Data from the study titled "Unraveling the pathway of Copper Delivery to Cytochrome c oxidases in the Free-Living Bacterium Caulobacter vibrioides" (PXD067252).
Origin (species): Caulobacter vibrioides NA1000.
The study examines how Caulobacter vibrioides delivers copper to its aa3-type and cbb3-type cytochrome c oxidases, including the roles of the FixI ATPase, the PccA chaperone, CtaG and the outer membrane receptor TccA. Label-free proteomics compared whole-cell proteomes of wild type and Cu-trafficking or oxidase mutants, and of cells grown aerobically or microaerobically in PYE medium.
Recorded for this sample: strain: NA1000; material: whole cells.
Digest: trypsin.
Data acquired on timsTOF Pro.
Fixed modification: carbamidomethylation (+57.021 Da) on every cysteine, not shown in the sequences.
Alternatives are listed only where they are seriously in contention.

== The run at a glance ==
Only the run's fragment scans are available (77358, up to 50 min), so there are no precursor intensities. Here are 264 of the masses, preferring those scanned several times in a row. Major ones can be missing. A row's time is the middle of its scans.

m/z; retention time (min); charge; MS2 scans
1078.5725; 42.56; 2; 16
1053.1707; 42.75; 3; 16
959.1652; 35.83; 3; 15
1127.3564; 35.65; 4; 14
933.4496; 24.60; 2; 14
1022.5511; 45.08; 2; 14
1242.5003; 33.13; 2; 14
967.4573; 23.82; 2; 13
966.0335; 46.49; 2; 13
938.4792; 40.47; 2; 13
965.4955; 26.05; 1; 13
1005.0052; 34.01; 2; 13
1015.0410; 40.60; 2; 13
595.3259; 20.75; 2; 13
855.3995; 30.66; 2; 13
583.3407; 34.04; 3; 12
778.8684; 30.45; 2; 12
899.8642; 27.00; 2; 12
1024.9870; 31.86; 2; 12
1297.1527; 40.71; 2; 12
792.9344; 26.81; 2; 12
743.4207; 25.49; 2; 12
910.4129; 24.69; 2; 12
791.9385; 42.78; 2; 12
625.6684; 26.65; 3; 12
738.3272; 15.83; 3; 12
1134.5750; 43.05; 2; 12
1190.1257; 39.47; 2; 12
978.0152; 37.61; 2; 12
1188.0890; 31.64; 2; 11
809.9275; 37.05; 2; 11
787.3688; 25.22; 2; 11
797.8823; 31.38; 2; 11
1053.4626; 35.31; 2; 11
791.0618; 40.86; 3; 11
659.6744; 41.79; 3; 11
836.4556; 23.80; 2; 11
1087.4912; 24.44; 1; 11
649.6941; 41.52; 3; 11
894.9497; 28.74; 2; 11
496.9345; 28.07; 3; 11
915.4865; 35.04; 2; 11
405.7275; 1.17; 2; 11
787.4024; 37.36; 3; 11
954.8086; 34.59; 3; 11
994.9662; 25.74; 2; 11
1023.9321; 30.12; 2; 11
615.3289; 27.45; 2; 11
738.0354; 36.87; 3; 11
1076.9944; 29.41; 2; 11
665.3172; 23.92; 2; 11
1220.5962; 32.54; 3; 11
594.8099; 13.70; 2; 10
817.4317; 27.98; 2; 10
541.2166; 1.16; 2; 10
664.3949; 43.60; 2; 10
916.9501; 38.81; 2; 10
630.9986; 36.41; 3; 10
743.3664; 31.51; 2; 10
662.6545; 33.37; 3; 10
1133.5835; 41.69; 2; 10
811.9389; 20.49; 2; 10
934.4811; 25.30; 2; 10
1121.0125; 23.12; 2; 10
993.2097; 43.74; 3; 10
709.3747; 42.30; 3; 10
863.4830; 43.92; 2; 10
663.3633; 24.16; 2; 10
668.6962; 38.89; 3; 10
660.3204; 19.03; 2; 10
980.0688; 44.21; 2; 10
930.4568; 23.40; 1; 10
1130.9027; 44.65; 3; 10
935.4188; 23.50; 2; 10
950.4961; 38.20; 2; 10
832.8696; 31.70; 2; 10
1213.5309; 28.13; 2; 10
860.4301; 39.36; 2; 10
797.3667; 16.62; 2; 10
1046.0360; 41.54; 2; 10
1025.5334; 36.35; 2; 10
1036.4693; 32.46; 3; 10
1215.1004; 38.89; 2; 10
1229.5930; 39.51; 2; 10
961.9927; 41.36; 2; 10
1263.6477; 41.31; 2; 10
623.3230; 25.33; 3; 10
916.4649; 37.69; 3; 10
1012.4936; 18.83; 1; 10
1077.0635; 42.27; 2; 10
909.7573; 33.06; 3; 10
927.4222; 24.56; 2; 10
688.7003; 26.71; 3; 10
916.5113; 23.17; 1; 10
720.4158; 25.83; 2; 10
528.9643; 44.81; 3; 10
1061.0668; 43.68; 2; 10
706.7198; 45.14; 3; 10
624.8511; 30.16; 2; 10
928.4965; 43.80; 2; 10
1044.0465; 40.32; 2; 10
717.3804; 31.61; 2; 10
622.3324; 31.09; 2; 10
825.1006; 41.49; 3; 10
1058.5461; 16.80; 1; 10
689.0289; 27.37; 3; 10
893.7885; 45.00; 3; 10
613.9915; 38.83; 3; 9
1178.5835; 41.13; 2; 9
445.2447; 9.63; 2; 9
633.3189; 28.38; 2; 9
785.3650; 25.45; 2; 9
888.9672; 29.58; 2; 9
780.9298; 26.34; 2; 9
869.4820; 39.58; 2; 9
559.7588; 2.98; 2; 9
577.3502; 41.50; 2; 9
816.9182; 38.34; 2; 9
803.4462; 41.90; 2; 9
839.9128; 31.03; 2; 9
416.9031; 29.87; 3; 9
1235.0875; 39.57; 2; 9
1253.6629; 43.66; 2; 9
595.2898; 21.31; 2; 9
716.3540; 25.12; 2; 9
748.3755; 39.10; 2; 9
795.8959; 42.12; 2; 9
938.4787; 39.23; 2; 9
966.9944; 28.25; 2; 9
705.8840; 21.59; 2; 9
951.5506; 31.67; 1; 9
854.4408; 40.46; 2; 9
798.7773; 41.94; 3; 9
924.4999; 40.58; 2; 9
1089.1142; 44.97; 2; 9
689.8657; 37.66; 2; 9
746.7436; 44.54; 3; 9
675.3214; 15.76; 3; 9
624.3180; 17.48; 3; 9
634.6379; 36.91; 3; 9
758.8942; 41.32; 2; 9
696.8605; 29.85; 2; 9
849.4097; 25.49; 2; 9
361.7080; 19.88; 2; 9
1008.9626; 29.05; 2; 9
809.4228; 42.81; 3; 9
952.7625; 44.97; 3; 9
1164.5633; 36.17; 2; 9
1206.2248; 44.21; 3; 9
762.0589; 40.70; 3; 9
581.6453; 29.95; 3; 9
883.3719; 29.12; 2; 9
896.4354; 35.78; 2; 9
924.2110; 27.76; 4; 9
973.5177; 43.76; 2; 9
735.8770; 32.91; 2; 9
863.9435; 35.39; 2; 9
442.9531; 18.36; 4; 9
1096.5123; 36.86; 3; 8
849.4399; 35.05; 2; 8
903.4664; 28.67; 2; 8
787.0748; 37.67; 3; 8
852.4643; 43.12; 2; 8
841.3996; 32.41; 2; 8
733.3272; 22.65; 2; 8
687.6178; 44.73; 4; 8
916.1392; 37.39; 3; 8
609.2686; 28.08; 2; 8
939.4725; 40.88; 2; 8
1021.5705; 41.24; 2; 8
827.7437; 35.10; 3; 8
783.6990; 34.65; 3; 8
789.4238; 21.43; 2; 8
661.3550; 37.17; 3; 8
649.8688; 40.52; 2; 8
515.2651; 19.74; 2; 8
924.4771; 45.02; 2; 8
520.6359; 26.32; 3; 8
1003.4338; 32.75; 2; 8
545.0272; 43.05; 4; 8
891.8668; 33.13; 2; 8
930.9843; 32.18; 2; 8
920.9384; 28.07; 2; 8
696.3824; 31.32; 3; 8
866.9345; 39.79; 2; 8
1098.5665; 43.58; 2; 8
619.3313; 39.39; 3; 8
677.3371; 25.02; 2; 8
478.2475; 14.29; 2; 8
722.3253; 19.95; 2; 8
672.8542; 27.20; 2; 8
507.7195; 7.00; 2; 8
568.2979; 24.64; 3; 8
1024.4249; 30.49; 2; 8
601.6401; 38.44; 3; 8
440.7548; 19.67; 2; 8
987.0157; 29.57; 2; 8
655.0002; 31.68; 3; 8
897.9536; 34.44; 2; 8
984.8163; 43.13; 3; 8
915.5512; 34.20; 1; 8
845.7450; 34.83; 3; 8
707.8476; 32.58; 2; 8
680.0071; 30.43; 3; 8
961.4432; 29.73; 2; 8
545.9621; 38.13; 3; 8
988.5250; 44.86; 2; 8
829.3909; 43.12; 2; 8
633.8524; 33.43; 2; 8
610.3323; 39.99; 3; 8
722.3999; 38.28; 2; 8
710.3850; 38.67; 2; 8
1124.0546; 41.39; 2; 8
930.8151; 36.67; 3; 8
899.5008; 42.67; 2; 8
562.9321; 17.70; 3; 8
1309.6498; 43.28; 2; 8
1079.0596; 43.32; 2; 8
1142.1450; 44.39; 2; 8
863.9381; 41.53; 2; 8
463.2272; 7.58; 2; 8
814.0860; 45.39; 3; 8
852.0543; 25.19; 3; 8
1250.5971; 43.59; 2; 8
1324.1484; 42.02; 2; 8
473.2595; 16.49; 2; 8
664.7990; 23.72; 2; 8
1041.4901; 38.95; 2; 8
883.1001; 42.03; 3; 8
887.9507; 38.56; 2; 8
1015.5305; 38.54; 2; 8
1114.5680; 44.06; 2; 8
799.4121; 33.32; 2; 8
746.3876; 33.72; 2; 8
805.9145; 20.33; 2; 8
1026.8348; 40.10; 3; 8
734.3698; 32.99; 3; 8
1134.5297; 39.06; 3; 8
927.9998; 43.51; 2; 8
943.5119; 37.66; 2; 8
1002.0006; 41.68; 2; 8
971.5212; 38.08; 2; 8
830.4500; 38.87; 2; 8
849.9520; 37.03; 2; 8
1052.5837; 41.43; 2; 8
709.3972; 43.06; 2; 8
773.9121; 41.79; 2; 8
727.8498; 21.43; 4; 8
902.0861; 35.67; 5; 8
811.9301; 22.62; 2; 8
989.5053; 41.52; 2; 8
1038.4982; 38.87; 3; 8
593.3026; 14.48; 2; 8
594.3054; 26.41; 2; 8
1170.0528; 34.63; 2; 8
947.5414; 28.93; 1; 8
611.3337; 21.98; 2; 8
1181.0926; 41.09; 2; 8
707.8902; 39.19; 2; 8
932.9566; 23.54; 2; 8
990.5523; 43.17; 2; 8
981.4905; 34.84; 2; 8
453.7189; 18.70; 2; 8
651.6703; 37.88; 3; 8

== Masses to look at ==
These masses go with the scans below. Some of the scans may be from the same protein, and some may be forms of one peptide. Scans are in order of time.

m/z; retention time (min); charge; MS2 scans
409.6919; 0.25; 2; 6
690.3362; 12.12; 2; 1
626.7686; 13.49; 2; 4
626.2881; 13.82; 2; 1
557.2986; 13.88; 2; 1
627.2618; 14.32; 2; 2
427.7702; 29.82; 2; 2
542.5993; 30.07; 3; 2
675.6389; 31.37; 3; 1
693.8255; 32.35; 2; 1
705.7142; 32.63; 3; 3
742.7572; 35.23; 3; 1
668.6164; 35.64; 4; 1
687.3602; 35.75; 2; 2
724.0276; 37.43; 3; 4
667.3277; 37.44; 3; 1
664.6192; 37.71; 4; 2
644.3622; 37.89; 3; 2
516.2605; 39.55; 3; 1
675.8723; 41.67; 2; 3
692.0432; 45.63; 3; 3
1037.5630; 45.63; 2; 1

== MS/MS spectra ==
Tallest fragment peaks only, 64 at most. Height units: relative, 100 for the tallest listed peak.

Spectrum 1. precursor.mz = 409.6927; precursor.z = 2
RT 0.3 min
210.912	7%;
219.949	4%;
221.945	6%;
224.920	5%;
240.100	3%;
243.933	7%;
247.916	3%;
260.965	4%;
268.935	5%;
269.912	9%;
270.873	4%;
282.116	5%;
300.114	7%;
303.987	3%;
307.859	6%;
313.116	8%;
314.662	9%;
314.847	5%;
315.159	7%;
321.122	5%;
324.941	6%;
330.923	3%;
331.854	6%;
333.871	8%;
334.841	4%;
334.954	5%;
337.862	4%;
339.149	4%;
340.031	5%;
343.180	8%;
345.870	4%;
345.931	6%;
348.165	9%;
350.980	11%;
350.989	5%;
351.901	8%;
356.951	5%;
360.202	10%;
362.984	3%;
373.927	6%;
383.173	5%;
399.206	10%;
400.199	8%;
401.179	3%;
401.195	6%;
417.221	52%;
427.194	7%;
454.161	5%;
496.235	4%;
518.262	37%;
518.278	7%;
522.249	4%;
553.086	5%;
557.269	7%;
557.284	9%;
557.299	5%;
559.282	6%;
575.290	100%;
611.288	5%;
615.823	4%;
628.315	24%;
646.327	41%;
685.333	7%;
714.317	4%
Best hit: DGAGTGNAR
Probability: 99%
Also possible: -
Peak identities:
y6	575.290
y4	417.221
y7	646.327
y7-H2O	628.315
y3	360.202
y6-H2O	557.284
y7-H2O(2+)	314.662
y8-H2O	685.333
parent-NH3(2+)	401.179

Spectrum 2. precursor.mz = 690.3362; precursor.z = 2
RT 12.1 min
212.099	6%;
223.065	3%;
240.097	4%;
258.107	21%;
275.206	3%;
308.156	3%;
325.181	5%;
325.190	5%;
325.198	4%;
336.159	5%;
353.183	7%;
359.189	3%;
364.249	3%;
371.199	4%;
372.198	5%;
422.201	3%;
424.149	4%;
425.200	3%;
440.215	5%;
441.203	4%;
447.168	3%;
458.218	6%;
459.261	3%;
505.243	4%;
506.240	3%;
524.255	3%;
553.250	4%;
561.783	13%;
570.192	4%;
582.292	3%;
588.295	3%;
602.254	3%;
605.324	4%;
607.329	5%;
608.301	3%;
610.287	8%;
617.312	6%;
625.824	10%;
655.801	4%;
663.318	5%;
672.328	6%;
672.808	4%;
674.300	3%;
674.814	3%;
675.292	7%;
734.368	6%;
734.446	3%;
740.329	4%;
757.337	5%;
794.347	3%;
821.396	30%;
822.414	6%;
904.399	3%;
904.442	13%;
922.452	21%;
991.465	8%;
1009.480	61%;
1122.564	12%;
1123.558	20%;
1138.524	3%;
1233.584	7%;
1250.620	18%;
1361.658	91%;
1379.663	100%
Best hit: EQLSTSEENSKK
Probability: 99%
Also possible: -
Peak identities:
parent	1379.663
y9	1009.480
y7	821.396
y8	922.452
b2	258.107
y11	1250.620
y10(2+)	561.783
y8-H2O	904.442
y10	1122.564
y11(2+)	625.824
y9-H2O	991.465
b11	1233.584
b3-H2O	353.183
b4	458.218
y6	734.368
y11-NH3(2+)	617.312
b4-H2O	440.215
b7-H2O	757.337
y9(2+)	505.243
b4-NH3	441.203
b3	371.199
b2-H2O	240.097
y5	605.324
y5-NH3	588.295
y2	275.206
y4-NH3	459.261
TSEE internal	447.168
b8	904.399

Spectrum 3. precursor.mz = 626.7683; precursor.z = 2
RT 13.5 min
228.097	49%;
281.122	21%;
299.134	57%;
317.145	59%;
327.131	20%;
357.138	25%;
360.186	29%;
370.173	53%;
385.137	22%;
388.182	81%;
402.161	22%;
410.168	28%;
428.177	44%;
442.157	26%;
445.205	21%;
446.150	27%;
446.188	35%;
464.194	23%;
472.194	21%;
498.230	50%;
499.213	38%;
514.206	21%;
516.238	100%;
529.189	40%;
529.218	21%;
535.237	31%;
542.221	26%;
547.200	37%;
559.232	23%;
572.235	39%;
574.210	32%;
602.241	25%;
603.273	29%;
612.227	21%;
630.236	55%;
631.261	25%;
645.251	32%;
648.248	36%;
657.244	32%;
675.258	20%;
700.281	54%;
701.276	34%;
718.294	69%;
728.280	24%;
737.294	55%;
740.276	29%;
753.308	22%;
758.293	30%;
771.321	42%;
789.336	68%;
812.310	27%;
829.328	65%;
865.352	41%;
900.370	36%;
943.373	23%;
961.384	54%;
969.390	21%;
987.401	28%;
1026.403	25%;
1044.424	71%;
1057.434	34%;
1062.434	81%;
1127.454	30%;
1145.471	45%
Best hit: ASSAAQSDAGDTTA
Probability: 99%
Also possible: -
Peak identities:
b6	516.238
b12	1062.434
b5	388.182
b12-H2O	1044.424
b8	718.294
b9	789.336
b10-NH3	829.328
b4	317.145
b4-H2O	299.134
y8	737.294
b11	961.384
b8-H2O	700.281
b5-H2O	370.173
b6-H2O	498.230
b3-H2O	228.097
b13-H2O	1145.471
b9-H2O	771.321
y9	865.352
b6-NH3	499.213
y5-H2O	446.188
b8-NH3	701.276
y6	535.237
b7	603.273
a5	360.186
b11-H2O	943.373
y5	464.194
AQSD internal	402.161

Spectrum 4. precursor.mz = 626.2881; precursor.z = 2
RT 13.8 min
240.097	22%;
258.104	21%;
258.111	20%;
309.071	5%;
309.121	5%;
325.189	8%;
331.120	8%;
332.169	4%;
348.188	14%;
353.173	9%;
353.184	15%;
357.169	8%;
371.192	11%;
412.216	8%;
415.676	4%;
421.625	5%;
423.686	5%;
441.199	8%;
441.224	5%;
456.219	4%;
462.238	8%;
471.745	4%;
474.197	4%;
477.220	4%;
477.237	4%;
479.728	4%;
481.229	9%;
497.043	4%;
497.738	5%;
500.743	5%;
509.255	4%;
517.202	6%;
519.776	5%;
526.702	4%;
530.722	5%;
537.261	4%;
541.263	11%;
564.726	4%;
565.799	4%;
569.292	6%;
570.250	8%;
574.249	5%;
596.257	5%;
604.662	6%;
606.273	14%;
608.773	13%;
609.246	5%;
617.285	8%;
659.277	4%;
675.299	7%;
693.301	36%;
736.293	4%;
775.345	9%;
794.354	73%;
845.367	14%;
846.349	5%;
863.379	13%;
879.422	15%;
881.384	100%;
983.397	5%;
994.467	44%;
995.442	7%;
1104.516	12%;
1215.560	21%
Compared with scan 2, the neutral mass is about 128.10 Da lighter. Recurring here: that scan's b2 and b3. Shifted by that mass, divided by the ion's charge: scan 2's y6 to 606.273 (y5 here), y7 to 693.301 (y6 here), y8 to 794.354 (y7 here), y9 to 881.384 (y8 here), y9(2+) to 441.199 (y8(2+) here).
Best hit: EQLSTSEENSK
Probability: 99%
Also possible: -
Peak identities:
y8	881.384
y7	794.354
y9	994.467
y6	693.301
b2-H2O	240.097
b2	258.111
b3-H2O	353.184
y5	606.273
y3	348.188
y8-H2O	863.379
y10-H2O	1104.516
b3	371.192
b5-H2O	541.263
b7	775.345
y8(2+)	441.199
parent-H2O(2+)	617.285
y6-H2O	675.299
y9(2+)	497.738

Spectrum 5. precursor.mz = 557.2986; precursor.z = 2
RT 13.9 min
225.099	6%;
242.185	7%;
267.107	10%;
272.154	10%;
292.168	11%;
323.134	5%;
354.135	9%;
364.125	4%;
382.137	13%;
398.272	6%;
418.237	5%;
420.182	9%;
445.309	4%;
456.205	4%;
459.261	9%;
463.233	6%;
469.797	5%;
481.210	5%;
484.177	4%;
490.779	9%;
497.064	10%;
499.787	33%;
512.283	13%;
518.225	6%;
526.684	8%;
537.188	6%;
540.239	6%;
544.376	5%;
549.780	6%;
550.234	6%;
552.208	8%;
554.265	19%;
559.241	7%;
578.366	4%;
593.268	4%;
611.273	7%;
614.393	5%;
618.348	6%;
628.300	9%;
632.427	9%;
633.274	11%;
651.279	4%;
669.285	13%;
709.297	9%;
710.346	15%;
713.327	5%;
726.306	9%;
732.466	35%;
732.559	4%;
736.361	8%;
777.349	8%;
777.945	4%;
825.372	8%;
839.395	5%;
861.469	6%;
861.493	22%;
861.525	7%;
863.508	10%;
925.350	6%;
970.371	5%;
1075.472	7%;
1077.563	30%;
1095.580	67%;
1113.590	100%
Best hit: N[Deamidated]HETSVGLKK
Probability: 99%
Also possible: -
Peak identities:
parent	1113.590
y7	732.466
y9(2+)	499.787
y8	861.493
b3	382.137
b6	669.285
y9-H2O(2+)	490.779
b7	726.306
a3	354.135
b5-H2O	552.208
a2	225.099
b8	839.395
y6-NH3	614.393
y5	544.376
b3-H2O	364.125
y4	445.309
b6-H2O	651.279

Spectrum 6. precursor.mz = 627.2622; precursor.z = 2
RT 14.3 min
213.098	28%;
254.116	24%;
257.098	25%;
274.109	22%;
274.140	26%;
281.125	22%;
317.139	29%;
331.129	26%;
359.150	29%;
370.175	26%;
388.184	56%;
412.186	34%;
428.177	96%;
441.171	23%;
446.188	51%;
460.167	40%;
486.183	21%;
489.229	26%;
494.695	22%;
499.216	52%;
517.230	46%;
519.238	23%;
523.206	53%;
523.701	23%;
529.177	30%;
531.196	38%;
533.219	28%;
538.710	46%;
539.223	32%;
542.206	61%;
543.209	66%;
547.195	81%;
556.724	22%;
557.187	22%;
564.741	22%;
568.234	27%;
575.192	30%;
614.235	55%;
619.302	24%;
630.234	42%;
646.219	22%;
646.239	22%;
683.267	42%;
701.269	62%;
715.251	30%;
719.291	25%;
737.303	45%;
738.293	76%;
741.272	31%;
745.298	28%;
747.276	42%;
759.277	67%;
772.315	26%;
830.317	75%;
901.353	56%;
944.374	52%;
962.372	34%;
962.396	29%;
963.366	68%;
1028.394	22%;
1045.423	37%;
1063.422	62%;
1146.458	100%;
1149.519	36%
Against scan 3, this peptide measures about 0.99 Da heavier. Recurring here: scan 3's b5 and y8. Shifted by that mass: that scan's b6 to 517.230, b8 to 719.291, b11 to 962.372, b12 to 1063.422.
Best hit: ASSAAQ[Deamidated]SDAGDTTA
Probability: 80%
Also possible: other - 20%
Peak identities:
b13-H2O	1146.458
b10-NH3	830.317
b8-H2O	701.269
b12	1063.422
b5	388.184
b11-H2O	944.374
b6-H2O	499.216
y5-H2O	446.188
b6	517.230
y8	737.303
b12-H2O	1045.423
b11	962.372
SDAG internal	331.129
b9-H2O	772.315
b5-H2O	370.175
y3-H2O	274.140
b8	719.291

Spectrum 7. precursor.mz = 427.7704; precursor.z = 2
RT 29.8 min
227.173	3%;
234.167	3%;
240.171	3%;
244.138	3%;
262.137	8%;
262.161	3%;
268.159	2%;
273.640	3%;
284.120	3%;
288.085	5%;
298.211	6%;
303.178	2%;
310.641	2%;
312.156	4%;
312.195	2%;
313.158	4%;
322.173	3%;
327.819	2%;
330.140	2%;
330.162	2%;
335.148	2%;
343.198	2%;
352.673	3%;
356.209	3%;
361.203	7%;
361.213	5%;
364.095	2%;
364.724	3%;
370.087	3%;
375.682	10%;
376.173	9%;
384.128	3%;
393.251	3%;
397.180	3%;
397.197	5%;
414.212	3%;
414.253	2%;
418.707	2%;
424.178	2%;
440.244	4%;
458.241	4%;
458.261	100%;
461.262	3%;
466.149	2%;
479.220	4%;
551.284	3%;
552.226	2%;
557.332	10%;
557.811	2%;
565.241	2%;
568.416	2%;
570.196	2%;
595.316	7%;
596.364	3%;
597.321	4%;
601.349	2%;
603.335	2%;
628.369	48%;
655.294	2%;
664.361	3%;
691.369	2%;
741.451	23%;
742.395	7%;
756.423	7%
Best hit: ILAVPVDK
Probability: 99%
Also possible: -
Peak identities:
y4	458.261
y6	628.369
y7	741.451
y5	557.332
y2	262.137
b3	298.211
y3	361.213
y4-H2O	440.244
PVD internal	312.156
b2	227.173
y3-H2O	343.198

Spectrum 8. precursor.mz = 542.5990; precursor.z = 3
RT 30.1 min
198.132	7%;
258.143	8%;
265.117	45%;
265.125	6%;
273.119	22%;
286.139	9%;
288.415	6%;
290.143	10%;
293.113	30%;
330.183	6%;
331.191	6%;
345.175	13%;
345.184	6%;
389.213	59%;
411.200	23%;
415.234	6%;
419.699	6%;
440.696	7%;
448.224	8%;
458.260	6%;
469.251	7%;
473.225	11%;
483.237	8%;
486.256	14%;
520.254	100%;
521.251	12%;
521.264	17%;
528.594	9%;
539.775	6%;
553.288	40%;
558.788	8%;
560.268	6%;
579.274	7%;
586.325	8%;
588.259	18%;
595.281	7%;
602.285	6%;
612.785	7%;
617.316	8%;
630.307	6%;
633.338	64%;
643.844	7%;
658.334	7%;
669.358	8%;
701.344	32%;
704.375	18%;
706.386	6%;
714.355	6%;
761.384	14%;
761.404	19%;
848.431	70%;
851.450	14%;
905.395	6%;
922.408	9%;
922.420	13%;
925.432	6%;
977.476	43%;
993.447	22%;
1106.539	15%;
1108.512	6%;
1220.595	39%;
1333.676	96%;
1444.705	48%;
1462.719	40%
Best hit: YEIDKESGALMVDR
Probability: 99%
Also possible: -
Peak identities:
y4	520.254
y12	1333.676
y8	848.431
y5	633.338
y3	389.213
y13-H2O	1444.705
a2	265.117
y9	977.476
y13	1462.719
y10(2+)	553.288
y11	1220.595
b2	293.113
y2-NH3	273.119
b9	993.447
y7	761.404
y6	704.375
b10	1106.539
EIDK internal	486.256
KES internal	345.175
b8	922.420
y2	290.143
KE internal	258.143
y12-H2O(2+)	658.334
ALMV internal	415.234
b8-NH3	905.395
y11-NH3(2+)	602.285

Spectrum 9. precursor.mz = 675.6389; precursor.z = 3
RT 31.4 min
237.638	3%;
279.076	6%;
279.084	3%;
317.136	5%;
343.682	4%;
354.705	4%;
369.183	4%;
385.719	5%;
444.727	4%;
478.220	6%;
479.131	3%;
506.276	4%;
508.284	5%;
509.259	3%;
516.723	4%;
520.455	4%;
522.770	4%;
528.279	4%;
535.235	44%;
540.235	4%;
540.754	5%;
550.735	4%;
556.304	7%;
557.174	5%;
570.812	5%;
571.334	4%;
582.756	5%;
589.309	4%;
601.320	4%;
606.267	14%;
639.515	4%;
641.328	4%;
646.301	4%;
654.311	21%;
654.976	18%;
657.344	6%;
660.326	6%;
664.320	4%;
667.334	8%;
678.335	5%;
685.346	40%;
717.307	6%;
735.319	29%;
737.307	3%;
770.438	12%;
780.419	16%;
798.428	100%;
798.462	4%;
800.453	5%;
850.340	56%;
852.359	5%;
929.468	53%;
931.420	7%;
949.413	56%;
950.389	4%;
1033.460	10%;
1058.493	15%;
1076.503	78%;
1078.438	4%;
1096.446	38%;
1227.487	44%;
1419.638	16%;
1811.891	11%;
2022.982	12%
Best hit: CRPIGTLMM[Oxidation]VDEAGSDEK
Probability: 99%
Also possible: -
Peak identities:
b7	798.428
b9	1076.503
y8	850.340
y9	949.413
b8	929.468
y11	1227.487
y5	535.235
b6	685.346
y10	1096.446
y7	735.319
parent-CH4SO(3+)	654.311
b12	1419.638
b7-H2O	780.419
b9-H2O	1058.493
y6	606.267
a7	770.438
b6-H2O	667.334
y7-H2O	717.307
y4	478.220
b2	317.136
y10-H2O	1078.438
MM[Oxidation] internal	279.084
b4-H2O	509.259

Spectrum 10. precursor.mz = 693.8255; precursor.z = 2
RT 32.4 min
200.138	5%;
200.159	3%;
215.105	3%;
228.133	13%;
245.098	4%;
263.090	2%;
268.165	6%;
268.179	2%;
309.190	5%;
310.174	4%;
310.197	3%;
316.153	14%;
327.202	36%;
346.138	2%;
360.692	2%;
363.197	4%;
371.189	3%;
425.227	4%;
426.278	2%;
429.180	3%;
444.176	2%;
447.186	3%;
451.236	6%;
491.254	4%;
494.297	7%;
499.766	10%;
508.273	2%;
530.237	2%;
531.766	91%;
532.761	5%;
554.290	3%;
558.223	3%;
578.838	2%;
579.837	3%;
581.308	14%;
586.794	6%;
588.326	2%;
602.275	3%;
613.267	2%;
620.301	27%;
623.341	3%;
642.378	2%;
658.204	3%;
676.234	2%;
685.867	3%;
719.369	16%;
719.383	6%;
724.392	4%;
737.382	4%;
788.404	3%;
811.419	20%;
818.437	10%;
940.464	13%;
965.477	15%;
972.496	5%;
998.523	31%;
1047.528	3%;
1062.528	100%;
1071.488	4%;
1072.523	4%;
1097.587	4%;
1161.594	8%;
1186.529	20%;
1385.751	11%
Best hit: TVDMESTEVFTK
Probability: 99%
Also possible: -
Peak identities:
y7	811.419
y10	1186.529
b3	316.153
y8	940.464
y4	494.297
y6	724.392
y9	1071.488
b5-H2O	558.223
b4-H2O	429.180
b4	447.186
y5	623.341

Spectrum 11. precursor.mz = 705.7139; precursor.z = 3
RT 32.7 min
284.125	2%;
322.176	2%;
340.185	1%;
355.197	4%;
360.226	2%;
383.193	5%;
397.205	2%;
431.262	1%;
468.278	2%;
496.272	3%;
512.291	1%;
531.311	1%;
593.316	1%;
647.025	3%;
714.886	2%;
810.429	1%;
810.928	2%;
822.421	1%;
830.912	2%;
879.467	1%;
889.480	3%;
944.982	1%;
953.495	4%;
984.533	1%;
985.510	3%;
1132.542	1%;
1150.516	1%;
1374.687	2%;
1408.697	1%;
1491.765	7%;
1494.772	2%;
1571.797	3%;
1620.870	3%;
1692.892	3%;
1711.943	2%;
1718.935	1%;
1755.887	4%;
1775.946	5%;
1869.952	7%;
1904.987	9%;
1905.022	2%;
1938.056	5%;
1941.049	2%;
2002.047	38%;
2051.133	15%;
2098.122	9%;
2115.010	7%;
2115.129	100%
Best hit: LPEGVKPAM[Oxidation]DRDFVIANVK
Probability: 99%
Also possible: -
Peak identities:
parent	2115.129
y18	2002.047
y17	1904.987
y13	1491.765
b17	1869.952
y16	1775.946
PEGV internal	383.193
b16	1755.887
b15-CH4SO	1620.870
b14	1571.797
b5	496.272
b3-H2O	322.176
y14(2+) isotope	810.928
PEG internal	284.125
y16-CH4SO	1711.943
b18-CH4SO	1905.022
y3	360.226
b4	397.205
a5	468.278
y14(2+)	810.429
y15	1718.935
y4	431.262
y16-H2O(2+)	879.467
b3	340.185
y9(2+)	531.311

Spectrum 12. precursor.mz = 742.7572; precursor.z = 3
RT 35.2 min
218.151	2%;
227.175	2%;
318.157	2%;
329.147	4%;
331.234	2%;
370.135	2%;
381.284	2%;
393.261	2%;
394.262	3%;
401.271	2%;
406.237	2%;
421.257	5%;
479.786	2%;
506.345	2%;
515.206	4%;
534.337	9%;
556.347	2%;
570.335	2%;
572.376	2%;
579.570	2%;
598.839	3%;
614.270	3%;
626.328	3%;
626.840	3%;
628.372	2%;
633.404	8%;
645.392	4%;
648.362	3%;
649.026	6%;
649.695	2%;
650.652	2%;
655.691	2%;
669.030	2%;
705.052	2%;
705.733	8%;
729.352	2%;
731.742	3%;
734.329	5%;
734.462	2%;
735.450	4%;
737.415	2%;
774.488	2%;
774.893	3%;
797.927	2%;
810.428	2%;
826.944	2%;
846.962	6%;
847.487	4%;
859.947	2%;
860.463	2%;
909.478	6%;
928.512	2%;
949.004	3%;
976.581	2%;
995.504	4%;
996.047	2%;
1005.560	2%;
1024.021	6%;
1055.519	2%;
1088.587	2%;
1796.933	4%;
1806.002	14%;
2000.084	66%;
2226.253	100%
Best hit: LLGHLVTLQYGEEKQSVIAK
Probability: 99%
Also possible: -
Peak identities:
parent	2226.253
y18	2000.084
y16	1806.002
b5	534.337
b6	633.404
y15(2+)	846.962
b4	421.257
y6	645.392
b16	1796.933
y11(2+)	626.328
y17(3+)	648.362
y3	331.234
y10	1088.587
a5	506.345
b9-NH3(2+)	479.786
a4	393.261
b18-H2O(2+)	996.047
b7	734.462
y6-NH3	628.372
b2	227.175
y2	218.151

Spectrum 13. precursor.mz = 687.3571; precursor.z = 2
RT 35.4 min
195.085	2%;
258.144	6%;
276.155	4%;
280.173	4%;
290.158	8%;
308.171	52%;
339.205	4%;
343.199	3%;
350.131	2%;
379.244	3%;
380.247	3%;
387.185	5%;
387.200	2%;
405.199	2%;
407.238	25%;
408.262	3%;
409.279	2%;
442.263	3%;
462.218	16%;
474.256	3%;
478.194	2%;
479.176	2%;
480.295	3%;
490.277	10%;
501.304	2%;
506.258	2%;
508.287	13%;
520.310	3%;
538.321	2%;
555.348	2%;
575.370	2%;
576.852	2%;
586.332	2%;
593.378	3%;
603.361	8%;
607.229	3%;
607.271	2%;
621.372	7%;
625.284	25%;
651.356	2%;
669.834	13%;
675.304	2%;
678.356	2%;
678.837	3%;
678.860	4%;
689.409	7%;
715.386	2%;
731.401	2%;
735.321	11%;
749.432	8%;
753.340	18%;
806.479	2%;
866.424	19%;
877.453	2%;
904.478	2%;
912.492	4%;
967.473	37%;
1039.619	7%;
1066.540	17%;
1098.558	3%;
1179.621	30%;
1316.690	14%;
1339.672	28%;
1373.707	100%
Best hit: GHLVTLQYGEEK
Probability: 99%
Also possible: -
Peak identities:
parent	1373.707
b3	308.171
y8	967.473
y10	1179.621
b4	407.238
y5	625.284
y7	866.424
y6	753.340
y9	1066.540
y4	462.218
y11	1316.690
b5	508.287
y6-H2O	735.321
b5-H2O	490.277
b7	749.432
b6-H2O	603.361
b3-H2O	290.158
b6	621.372
y2-H2O	258.144
y3-H2O	387.185
b8	912.492
y2	276.155
a3	280.173
a5	480.295
TLQ internal	343.199
VTLQ internal	442.263
a6	593.378
b10	1098.558
a4	379.244
parent-NH3(2+)	678.837
y5-H2O	607.271
b2	195.085
TLQY internal	506.258
parent-H2O(2+)	678.356
YGEE internal	479.176
QYGE internal	478.194
y3	405.199

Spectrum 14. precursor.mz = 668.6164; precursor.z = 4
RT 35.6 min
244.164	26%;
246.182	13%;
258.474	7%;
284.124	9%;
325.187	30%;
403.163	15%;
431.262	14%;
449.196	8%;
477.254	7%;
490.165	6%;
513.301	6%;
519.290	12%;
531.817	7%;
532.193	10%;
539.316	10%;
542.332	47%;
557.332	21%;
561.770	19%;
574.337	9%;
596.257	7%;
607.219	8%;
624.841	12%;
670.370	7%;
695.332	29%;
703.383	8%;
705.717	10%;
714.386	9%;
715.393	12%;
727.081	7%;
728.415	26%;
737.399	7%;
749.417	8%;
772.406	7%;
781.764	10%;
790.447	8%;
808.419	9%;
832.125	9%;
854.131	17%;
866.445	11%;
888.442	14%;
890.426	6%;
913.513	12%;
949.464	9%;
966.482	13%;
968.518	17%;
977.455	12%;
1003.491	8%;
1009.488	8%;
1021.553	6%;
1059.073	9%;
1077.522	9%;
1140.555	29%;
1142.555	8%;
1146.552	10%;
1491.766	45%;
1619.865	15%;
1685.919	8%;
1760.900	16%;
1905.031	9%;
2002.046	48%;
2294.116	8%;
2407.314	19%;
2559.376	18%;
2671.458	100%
Compared with scan 11, the neutral mass is about 556.32 Da heavier. The peaks in common include that scan's y4, y13 and y18.
Best hit: ISEVKLPEGVKPAM[Oxidation]DRDFVIANVK
Probability: 90%
Also possible: -
Peak identities:
parent	2671.458
y18	2002.046
y13	1491.766
b5	557.332
y14	1619.865
y4	431.262
y2	246.182
y19(3+)	705.717
b5-H2O	539.316
Probably co-isolated: AGIETGIVFCNR (2+, m/z 668.84): y3 449.196, y5 695.332, y6 808.419, y8 966.482

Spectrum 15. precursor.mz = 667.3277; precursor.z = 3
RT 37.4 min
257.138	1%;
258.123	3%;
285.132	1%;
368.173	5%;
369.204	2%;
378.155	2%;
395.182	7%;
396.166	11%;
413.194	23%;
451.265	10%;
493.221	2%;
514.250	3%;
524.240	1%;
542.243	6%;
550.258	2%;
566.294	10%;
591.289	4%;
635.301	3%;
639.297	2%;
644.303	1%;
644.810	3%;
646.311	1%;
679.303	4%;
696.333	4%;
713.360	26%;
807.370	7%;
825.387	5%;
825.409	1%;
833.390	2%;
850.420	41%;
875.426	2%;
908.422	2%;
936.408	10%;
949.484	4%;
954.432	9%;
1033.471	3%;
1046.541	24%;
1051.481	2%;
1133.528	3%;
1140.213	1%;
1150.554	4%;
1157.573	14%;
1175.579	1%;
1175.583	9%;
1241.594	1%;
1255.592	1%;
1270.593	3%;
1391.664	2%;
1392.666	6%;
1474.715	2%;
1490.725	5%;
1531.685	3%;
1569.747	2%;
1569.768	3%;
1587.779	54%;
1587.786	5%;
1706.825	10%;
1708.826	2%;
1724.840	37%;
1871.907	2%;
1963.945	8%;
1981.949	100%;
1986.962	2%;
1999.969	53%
Best hit: QFHPVTDEPVHFDLYR
Probability: 99%
Also possible: -
Peak identities:
y13	1587.779
parent	1999.969
y6	850.420
y14	1724.840
y5	713.360
y8	1046.541
b3	413.194
y9-H2O	1157.573
b3-NH3	396.166
y3	451.265
y4	566.294
y14-H2O	1706.825
y9	1175.583
b8	954.432
b7-H2O	807.370
b3-H2O	395.182
PVTDE internal	542.243
b7	825.387
y12	1490.725
y7	949.484
b10	1150.554
y11(2+)	696.333
b2-H2O	258.123
b13-H2O	1531.685
b11-NH3	1270.593
b9-H2O	1033.471
b10-NH3	1133.528
b11-H2O(2+)	635.301
y13-H2O	1569.768
b9	1051.481
PVTDEP internal	639.297
y15	1871.907
b4-NH3	493.221
y11	1391.664
y6-NH3	833.390
b11(2+)	644.303

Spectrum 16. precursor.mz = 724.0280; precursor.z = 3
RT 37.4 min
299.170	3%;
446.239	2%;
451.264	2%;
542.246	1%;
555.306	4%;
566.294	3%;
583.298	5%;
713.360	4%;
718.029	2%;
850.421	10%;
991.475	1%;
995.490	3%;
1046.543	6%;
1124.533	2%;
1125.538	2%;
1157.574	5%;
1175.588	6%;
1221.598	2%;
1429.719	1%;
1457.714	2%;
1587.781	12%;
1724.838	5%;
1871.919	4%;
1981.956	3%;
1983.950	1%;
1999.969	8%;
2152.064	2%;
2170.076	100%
Against scan 15, the neutral mass is about 170.10 Da heavier. The peaks in common include that scan's y4, y5, y6, y8, y9, y13, y14 and y15. Moved by the same mass: scan 15's b3 to 583.298 (b5 here), b7 to 995.490 (b9 here), b8 to 1124.533 (b10 here), b9 to 1221.598 (b11 here).
Best hit: AVQFHPVTDEPVHFDLYR
Probability: 99%
Also possible: -
Peak identities:
parent	2170.076
y13	1587.781
y6	850.421
y16	1999.969
y9	1175.588
y8	1046.543
y14	1724.838
b5	583.298
y9-H2O	1157.574
y5	713.360
y15	1871.919
a5	555.306
b9	995.490
b3	299.170
y4	566.294
y16-H2O	1981.956
y3	451.264
b10 isotope	1125.538
b13	1457.714
b10	1124.533
parent-H2O(3+)	718.029
b4	446.239
b11	1221.598
PVTDE internal	542.246
a13	1429.719
y16-H2O(2+)	991.475

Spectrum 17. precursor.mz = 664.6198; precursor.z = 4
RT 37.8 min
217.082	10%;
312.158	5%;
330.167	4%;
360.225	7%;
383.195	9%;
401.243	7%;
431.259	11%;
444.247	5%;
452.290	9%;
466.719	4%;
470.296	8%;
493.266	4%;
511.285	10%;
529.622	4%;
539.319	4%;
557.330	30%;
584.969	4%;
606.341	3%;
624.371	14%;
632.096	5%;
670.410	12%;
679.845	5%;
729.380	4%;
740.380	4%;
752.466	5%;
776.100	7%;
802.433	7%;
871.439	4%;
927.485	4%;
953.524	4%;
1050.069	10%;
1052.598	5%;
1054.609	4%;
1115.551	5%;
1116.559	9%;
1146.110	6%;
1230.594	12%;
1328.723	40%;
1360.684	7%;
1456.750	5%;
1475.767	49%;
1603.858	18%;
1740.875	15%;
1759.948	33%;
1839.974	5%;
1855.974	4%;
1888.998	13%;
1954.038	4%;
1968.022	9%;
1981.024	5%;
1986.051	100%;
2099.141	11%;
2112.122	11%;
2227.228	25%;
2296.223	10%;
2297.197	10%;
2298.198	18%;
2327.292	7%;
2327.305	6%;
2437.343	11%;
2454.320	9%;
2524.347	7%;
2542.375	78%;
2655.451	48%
Compared with scan 14, this peptide measures about 15.99 Da lighter. Recurring here: scan 14's b5 and y4. Moved by the same mass: that scan's y13 to 1475.767, y14 to 1603.858, y18 to 1986.051.
Best hit: ISEVKLPEGVKPAMDRDFVIANVK
Probability: 99%
Also possible: -
Peak identities:
y18	1986.051
y23	2542.375
y13	1475.767
parent	2655.451
y16	1759.948
b5	557.330
y20	2227.228
y14	1603.858
y17	1888.998
b6	670.410
y19	2099.141
y22-H2O	2437.343
y4	431.259
b19	2112.122
SE internal	217.082
y19(2+)	1050.069
PEGVK internal	511.285
b21	2296.223
PEGV internal	383.195
y18-H2O	1968.022
EVKL internal	470.296
y14(2+)	802.433
y3	360.225
y23-H2O	2524.347
y12-H2O	1360.684
y21(3+)	776.100
b10	1052.598
b3-H2O	312.158
y8-H2O(2+)	444.247
y13-H2O(2+)	729.380
b5-H2O	539.319
b3	330.167
b9	953.524

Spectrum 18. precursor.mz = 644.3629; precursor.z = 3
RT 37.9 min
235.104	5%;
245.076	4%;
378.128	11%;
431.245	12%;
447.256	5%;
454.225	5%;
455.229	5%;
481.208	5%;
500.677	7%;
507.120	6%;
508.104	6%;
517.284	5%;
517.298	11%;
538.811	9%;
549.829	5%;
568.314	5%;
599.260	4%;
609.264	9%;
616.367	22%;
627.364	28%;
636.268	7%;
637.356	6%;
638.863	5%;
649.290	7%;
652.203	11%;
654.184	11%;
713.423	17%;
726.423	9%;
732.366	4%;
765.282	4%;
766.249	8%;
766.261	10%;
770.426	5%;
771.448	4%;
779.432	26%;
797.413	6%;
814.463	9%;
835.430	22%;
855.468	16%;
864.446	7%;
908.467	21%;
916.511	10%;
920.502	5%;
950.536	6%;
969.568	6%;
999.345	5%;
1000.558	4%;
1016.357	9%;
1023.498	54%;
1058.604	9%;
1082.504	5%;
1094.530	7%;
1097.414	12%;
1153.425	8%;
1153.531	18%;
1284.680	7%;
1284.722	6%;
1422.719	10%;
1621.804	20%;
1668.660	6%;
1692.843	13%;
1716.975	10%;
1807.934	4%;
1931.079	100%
Best hit: VDEHQLIKIEVPVHFK
Probability: 99%
Also possible: -
Peak identities:
parent	1931.079
y5	627.364
b7	835.430
y7	855.468
y3	431.245
y14	1716.975
y15(2+)	916.511
b9(2+)	538.811
y6	726.423
b9-H2O	1058.604
b5	609.264
y8-H2O	950.536
b4	481.208
Probably co-isolated: DFDEYVAGLEK (2+, m/z 643.30): b3 378.128, y5 517.298, y6 616.367, y7 779.432, y9 1023.498

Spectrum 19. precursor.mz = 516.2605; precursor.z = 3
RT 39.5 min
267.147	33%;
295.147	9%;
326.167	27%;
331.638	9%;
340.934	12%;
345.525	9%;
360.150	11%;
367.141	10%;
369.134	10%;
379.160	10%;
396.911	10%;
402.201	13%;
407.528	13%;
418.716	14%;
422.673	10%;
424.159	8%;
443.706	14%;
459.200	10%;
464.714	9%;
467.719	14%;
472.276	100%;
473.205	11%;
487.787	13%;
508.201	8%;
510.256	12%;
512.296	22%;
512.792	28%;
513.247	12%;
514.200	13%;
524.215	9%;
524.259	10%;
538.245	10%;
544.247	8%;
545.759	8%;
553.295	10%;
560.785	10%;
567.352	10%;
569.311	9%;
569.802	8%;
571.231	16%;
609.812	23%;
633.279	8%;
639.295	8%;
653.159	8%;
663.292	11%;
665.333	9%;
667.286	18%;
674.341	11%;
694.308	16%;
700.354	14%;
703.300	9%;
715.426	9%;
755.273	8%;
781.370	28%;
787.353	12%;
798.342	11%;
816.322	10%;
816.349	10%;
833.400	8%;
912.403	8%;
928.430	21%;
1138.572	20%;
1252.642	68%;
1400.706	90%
Best hit: FFDNHGLMLPIDK
Probability: 90%
Also possible: -
Peak identities:
y4	472.276
y11	1252.642
a2	267.147
y9(2+)	512.296
y12(2+)	700.354
parent-H2O(3+)	510.256
b8-NH3(2+)	473.205
y10-NH3(2+)	560.785
y5-H2O	567.352
b9(2+)	538.245
y10(2+)	569.311
b2	295.147
b4	524.215
DNHG internal	424.159

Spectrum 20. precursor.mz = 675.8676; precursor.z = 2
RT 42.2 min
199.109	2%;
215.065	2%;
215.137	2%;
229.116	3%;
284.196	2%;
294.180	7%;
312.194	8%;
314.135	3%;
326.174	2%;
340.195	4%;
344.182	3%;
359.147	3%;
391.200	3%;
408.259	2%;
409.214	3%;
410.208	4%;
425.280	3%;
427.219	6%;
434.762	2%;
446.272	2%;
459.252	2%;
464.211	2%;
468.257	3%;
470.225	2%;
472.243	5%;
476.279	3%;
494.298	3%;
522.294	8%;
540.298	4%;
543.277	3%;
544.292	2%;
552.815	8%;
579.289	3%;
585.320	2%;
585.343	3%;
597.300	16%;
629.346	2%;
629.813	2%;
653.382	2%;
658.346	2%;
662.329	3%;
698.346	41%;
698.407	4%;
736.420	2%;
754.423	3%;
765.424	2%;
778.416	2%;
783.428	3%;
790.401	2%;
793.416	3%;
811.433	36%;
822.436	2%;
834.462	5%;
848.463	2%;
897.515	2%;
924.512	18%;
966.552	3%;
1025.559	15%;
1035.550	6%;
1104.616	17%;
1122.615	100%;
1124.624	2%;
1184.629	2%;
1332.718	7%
Best hit: DLPTILTEQIAH
Probability: 99%
Also possible: -
Peak identities:
y10	1122.615
y6	698.346
y7	811.433
y8	924.512
y10-H2O	1104.616
y5	597.300
y9	1025.559
b5-H2O	522.294
y10-H2O(2+)	552.815
LPT internal	312.194
LPT-H2O internal	294.180
b4	427.219
LTEQ internal	472.243
y3	340.195
b5	540.298
y5-H2O	579.289
y7-H2O	793.416
b7	754.423
y4	468.257
b4-H2O	409.214
b2	229.116
LTE internal	344.182
b10	1124.624
b3	326.174
b6	653.382
b7-H2O	736.420
TI internal	215.137
PT internal	199.109

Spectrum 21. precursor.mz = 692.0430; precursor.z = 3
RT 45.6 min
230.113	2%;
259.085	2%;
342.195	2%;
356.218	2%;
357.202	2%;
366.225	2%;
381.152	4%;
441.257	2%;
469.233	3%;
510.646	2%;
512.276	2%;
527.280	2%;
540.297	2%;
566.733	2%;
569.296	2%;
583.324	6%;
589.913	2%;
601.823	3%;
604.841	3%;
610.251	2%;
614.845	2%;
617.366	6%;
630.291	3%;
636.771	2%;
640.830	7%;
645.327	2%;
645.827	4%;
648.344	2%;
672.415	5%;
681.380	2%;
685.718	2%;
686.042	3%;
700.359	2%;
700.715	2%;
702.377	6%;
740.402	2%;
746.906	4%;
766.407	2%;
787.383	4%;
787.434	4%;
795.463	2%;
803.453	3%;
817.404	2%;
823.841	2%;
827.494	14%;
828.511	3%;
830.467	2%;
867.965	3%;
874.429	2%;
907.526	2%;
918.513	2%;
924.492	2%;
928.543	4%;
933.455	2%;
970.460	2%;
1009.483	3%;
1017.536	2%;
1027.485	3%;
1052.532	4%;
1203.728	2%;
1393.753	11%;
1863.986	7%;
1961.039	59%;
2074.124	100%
Best hit: IPEELVIDLAGHDIGDVIR
Probability: 99%
Also possible: -
Peak identities:
parent	2074.124
y18	1961.039
y13	1393.753
y17	1863.986
y12(2+)	640.830
y11(2+)	583.324
y6	672.415
y7	787.434
y10	1052.532
AGHD internal	381.152
y14(2+)	746.906
parent-H2O(3+)	686.042
y15(2+)	803.453
b4	469.233
y16(2+)	867.965
b6	681.380
y8	924.492

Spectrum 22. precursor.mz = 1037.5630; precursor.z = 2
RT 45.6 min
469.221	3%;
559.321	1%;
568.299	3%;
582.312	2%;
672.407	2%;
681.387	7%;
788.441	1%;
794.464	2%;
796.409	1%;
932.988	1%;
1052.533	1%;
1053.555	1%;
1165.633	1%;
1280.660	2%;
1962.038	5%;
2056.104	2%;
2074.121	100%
The same neutral mass as scan 21, at another charge and at about the same time. Shared peaks include scan 21's b6, y6 and y10.
Best hit: IPEELVIDLAGHDIGDVIR
Probability: 90%
Also possible: -
Peak identities:
parent	2074.121
b6	681.387
b4	469.221
b5	582.312
y6	672.407
b7	794.464
y12	1280.660
y10	1052.533
y5	559.321
y11	1165.633

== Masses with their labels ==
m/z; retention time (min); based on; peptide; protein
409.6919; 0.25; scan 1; DGAGTGNAR; rplY
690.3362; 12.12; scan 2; EQLSTSEENSKK; CSN1S2 of Bos taurus, a contaminant
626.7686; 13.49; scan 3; ASSAAQSDAGDTTA; rplY
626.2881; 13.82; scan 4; EQLSTSEENSK; CSN1S2 of Bos taurus, a contaminant
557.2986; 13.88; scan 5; N[Deamidated]HETSVGLKK; rplY
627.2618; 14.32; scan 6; ASSAAQ[Deamidated]SDAGDTTA (uncertain); rplY, if the peptide is right
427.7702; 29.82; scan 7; ILAVPVDK; ppa
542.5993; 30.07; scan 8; YEIDKESGALMVDR; ppa
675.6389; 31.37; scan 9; CRPIGTLMM[Oxidation]VDEAGSDEK; ppa
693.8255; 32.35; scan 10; TVDMESTEVFTK; CSN1S2 of Bos taurus, a contaminant
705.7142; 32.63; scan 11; LPEGVKPAM[Oxidation]DRDFVIANVK; rplY
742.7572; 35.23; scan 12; LLGHLVTLQYGEEKQSVIAK; rplY
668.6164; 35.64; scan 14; ISEVKLPEGVKPAM[Oxidation]DRDFVIANVK; rplY
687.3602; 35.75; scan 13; GHLVTLQYGEEK; rplY
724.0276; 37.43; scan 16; AVQFHPVTDEPVHFDLYR; rplY
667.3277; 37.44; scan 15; QFHPVTDEPVHFDLYR; rplY
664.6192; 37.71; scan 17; ISEVKLPEGVKPAMDRDFVIANVK; rplY
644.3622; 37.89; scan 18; VDEHQLIKIEVPVHFK; rplY
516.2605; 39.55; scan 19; FFDNHGLMLPIDK; FAD dependent oxidoreductase (A0A0H3CB78)
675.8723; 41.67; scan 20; DLPTILTEQIAH; ppa
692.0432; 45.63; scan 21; IPEELVIDLAGHDIGDVIR; rplY
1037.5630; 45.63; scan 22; IPEELVIDLAGHDIGDVIR; rplY

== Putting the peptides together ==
- Scans 1, 3, 5, 11, 12, 13, 14, 15, 16, 17, 18, 21 and 22: 11 peptides of Large ribosomal subunit protein bL25 (rplY, B8GZU9). These scans cover residues 12-20, 58-121 and 141-197 of its 197 residues. Scan 6 may belong here too.
- Scans 2, 4 and 10: 3 peptides of Alpha-S2-casein (CSN1S2, P02663, Bos taurus), a common contaminant. These scans cover residues 141-164 of its 222 residues.
- Scans 7, 8, 9 and 20: 4 peptides of Inorganic pyrophosphatase (ppa, Q9AC20). These scans cover residues 31-44, 88-113 and 126-137 of its 177 residues.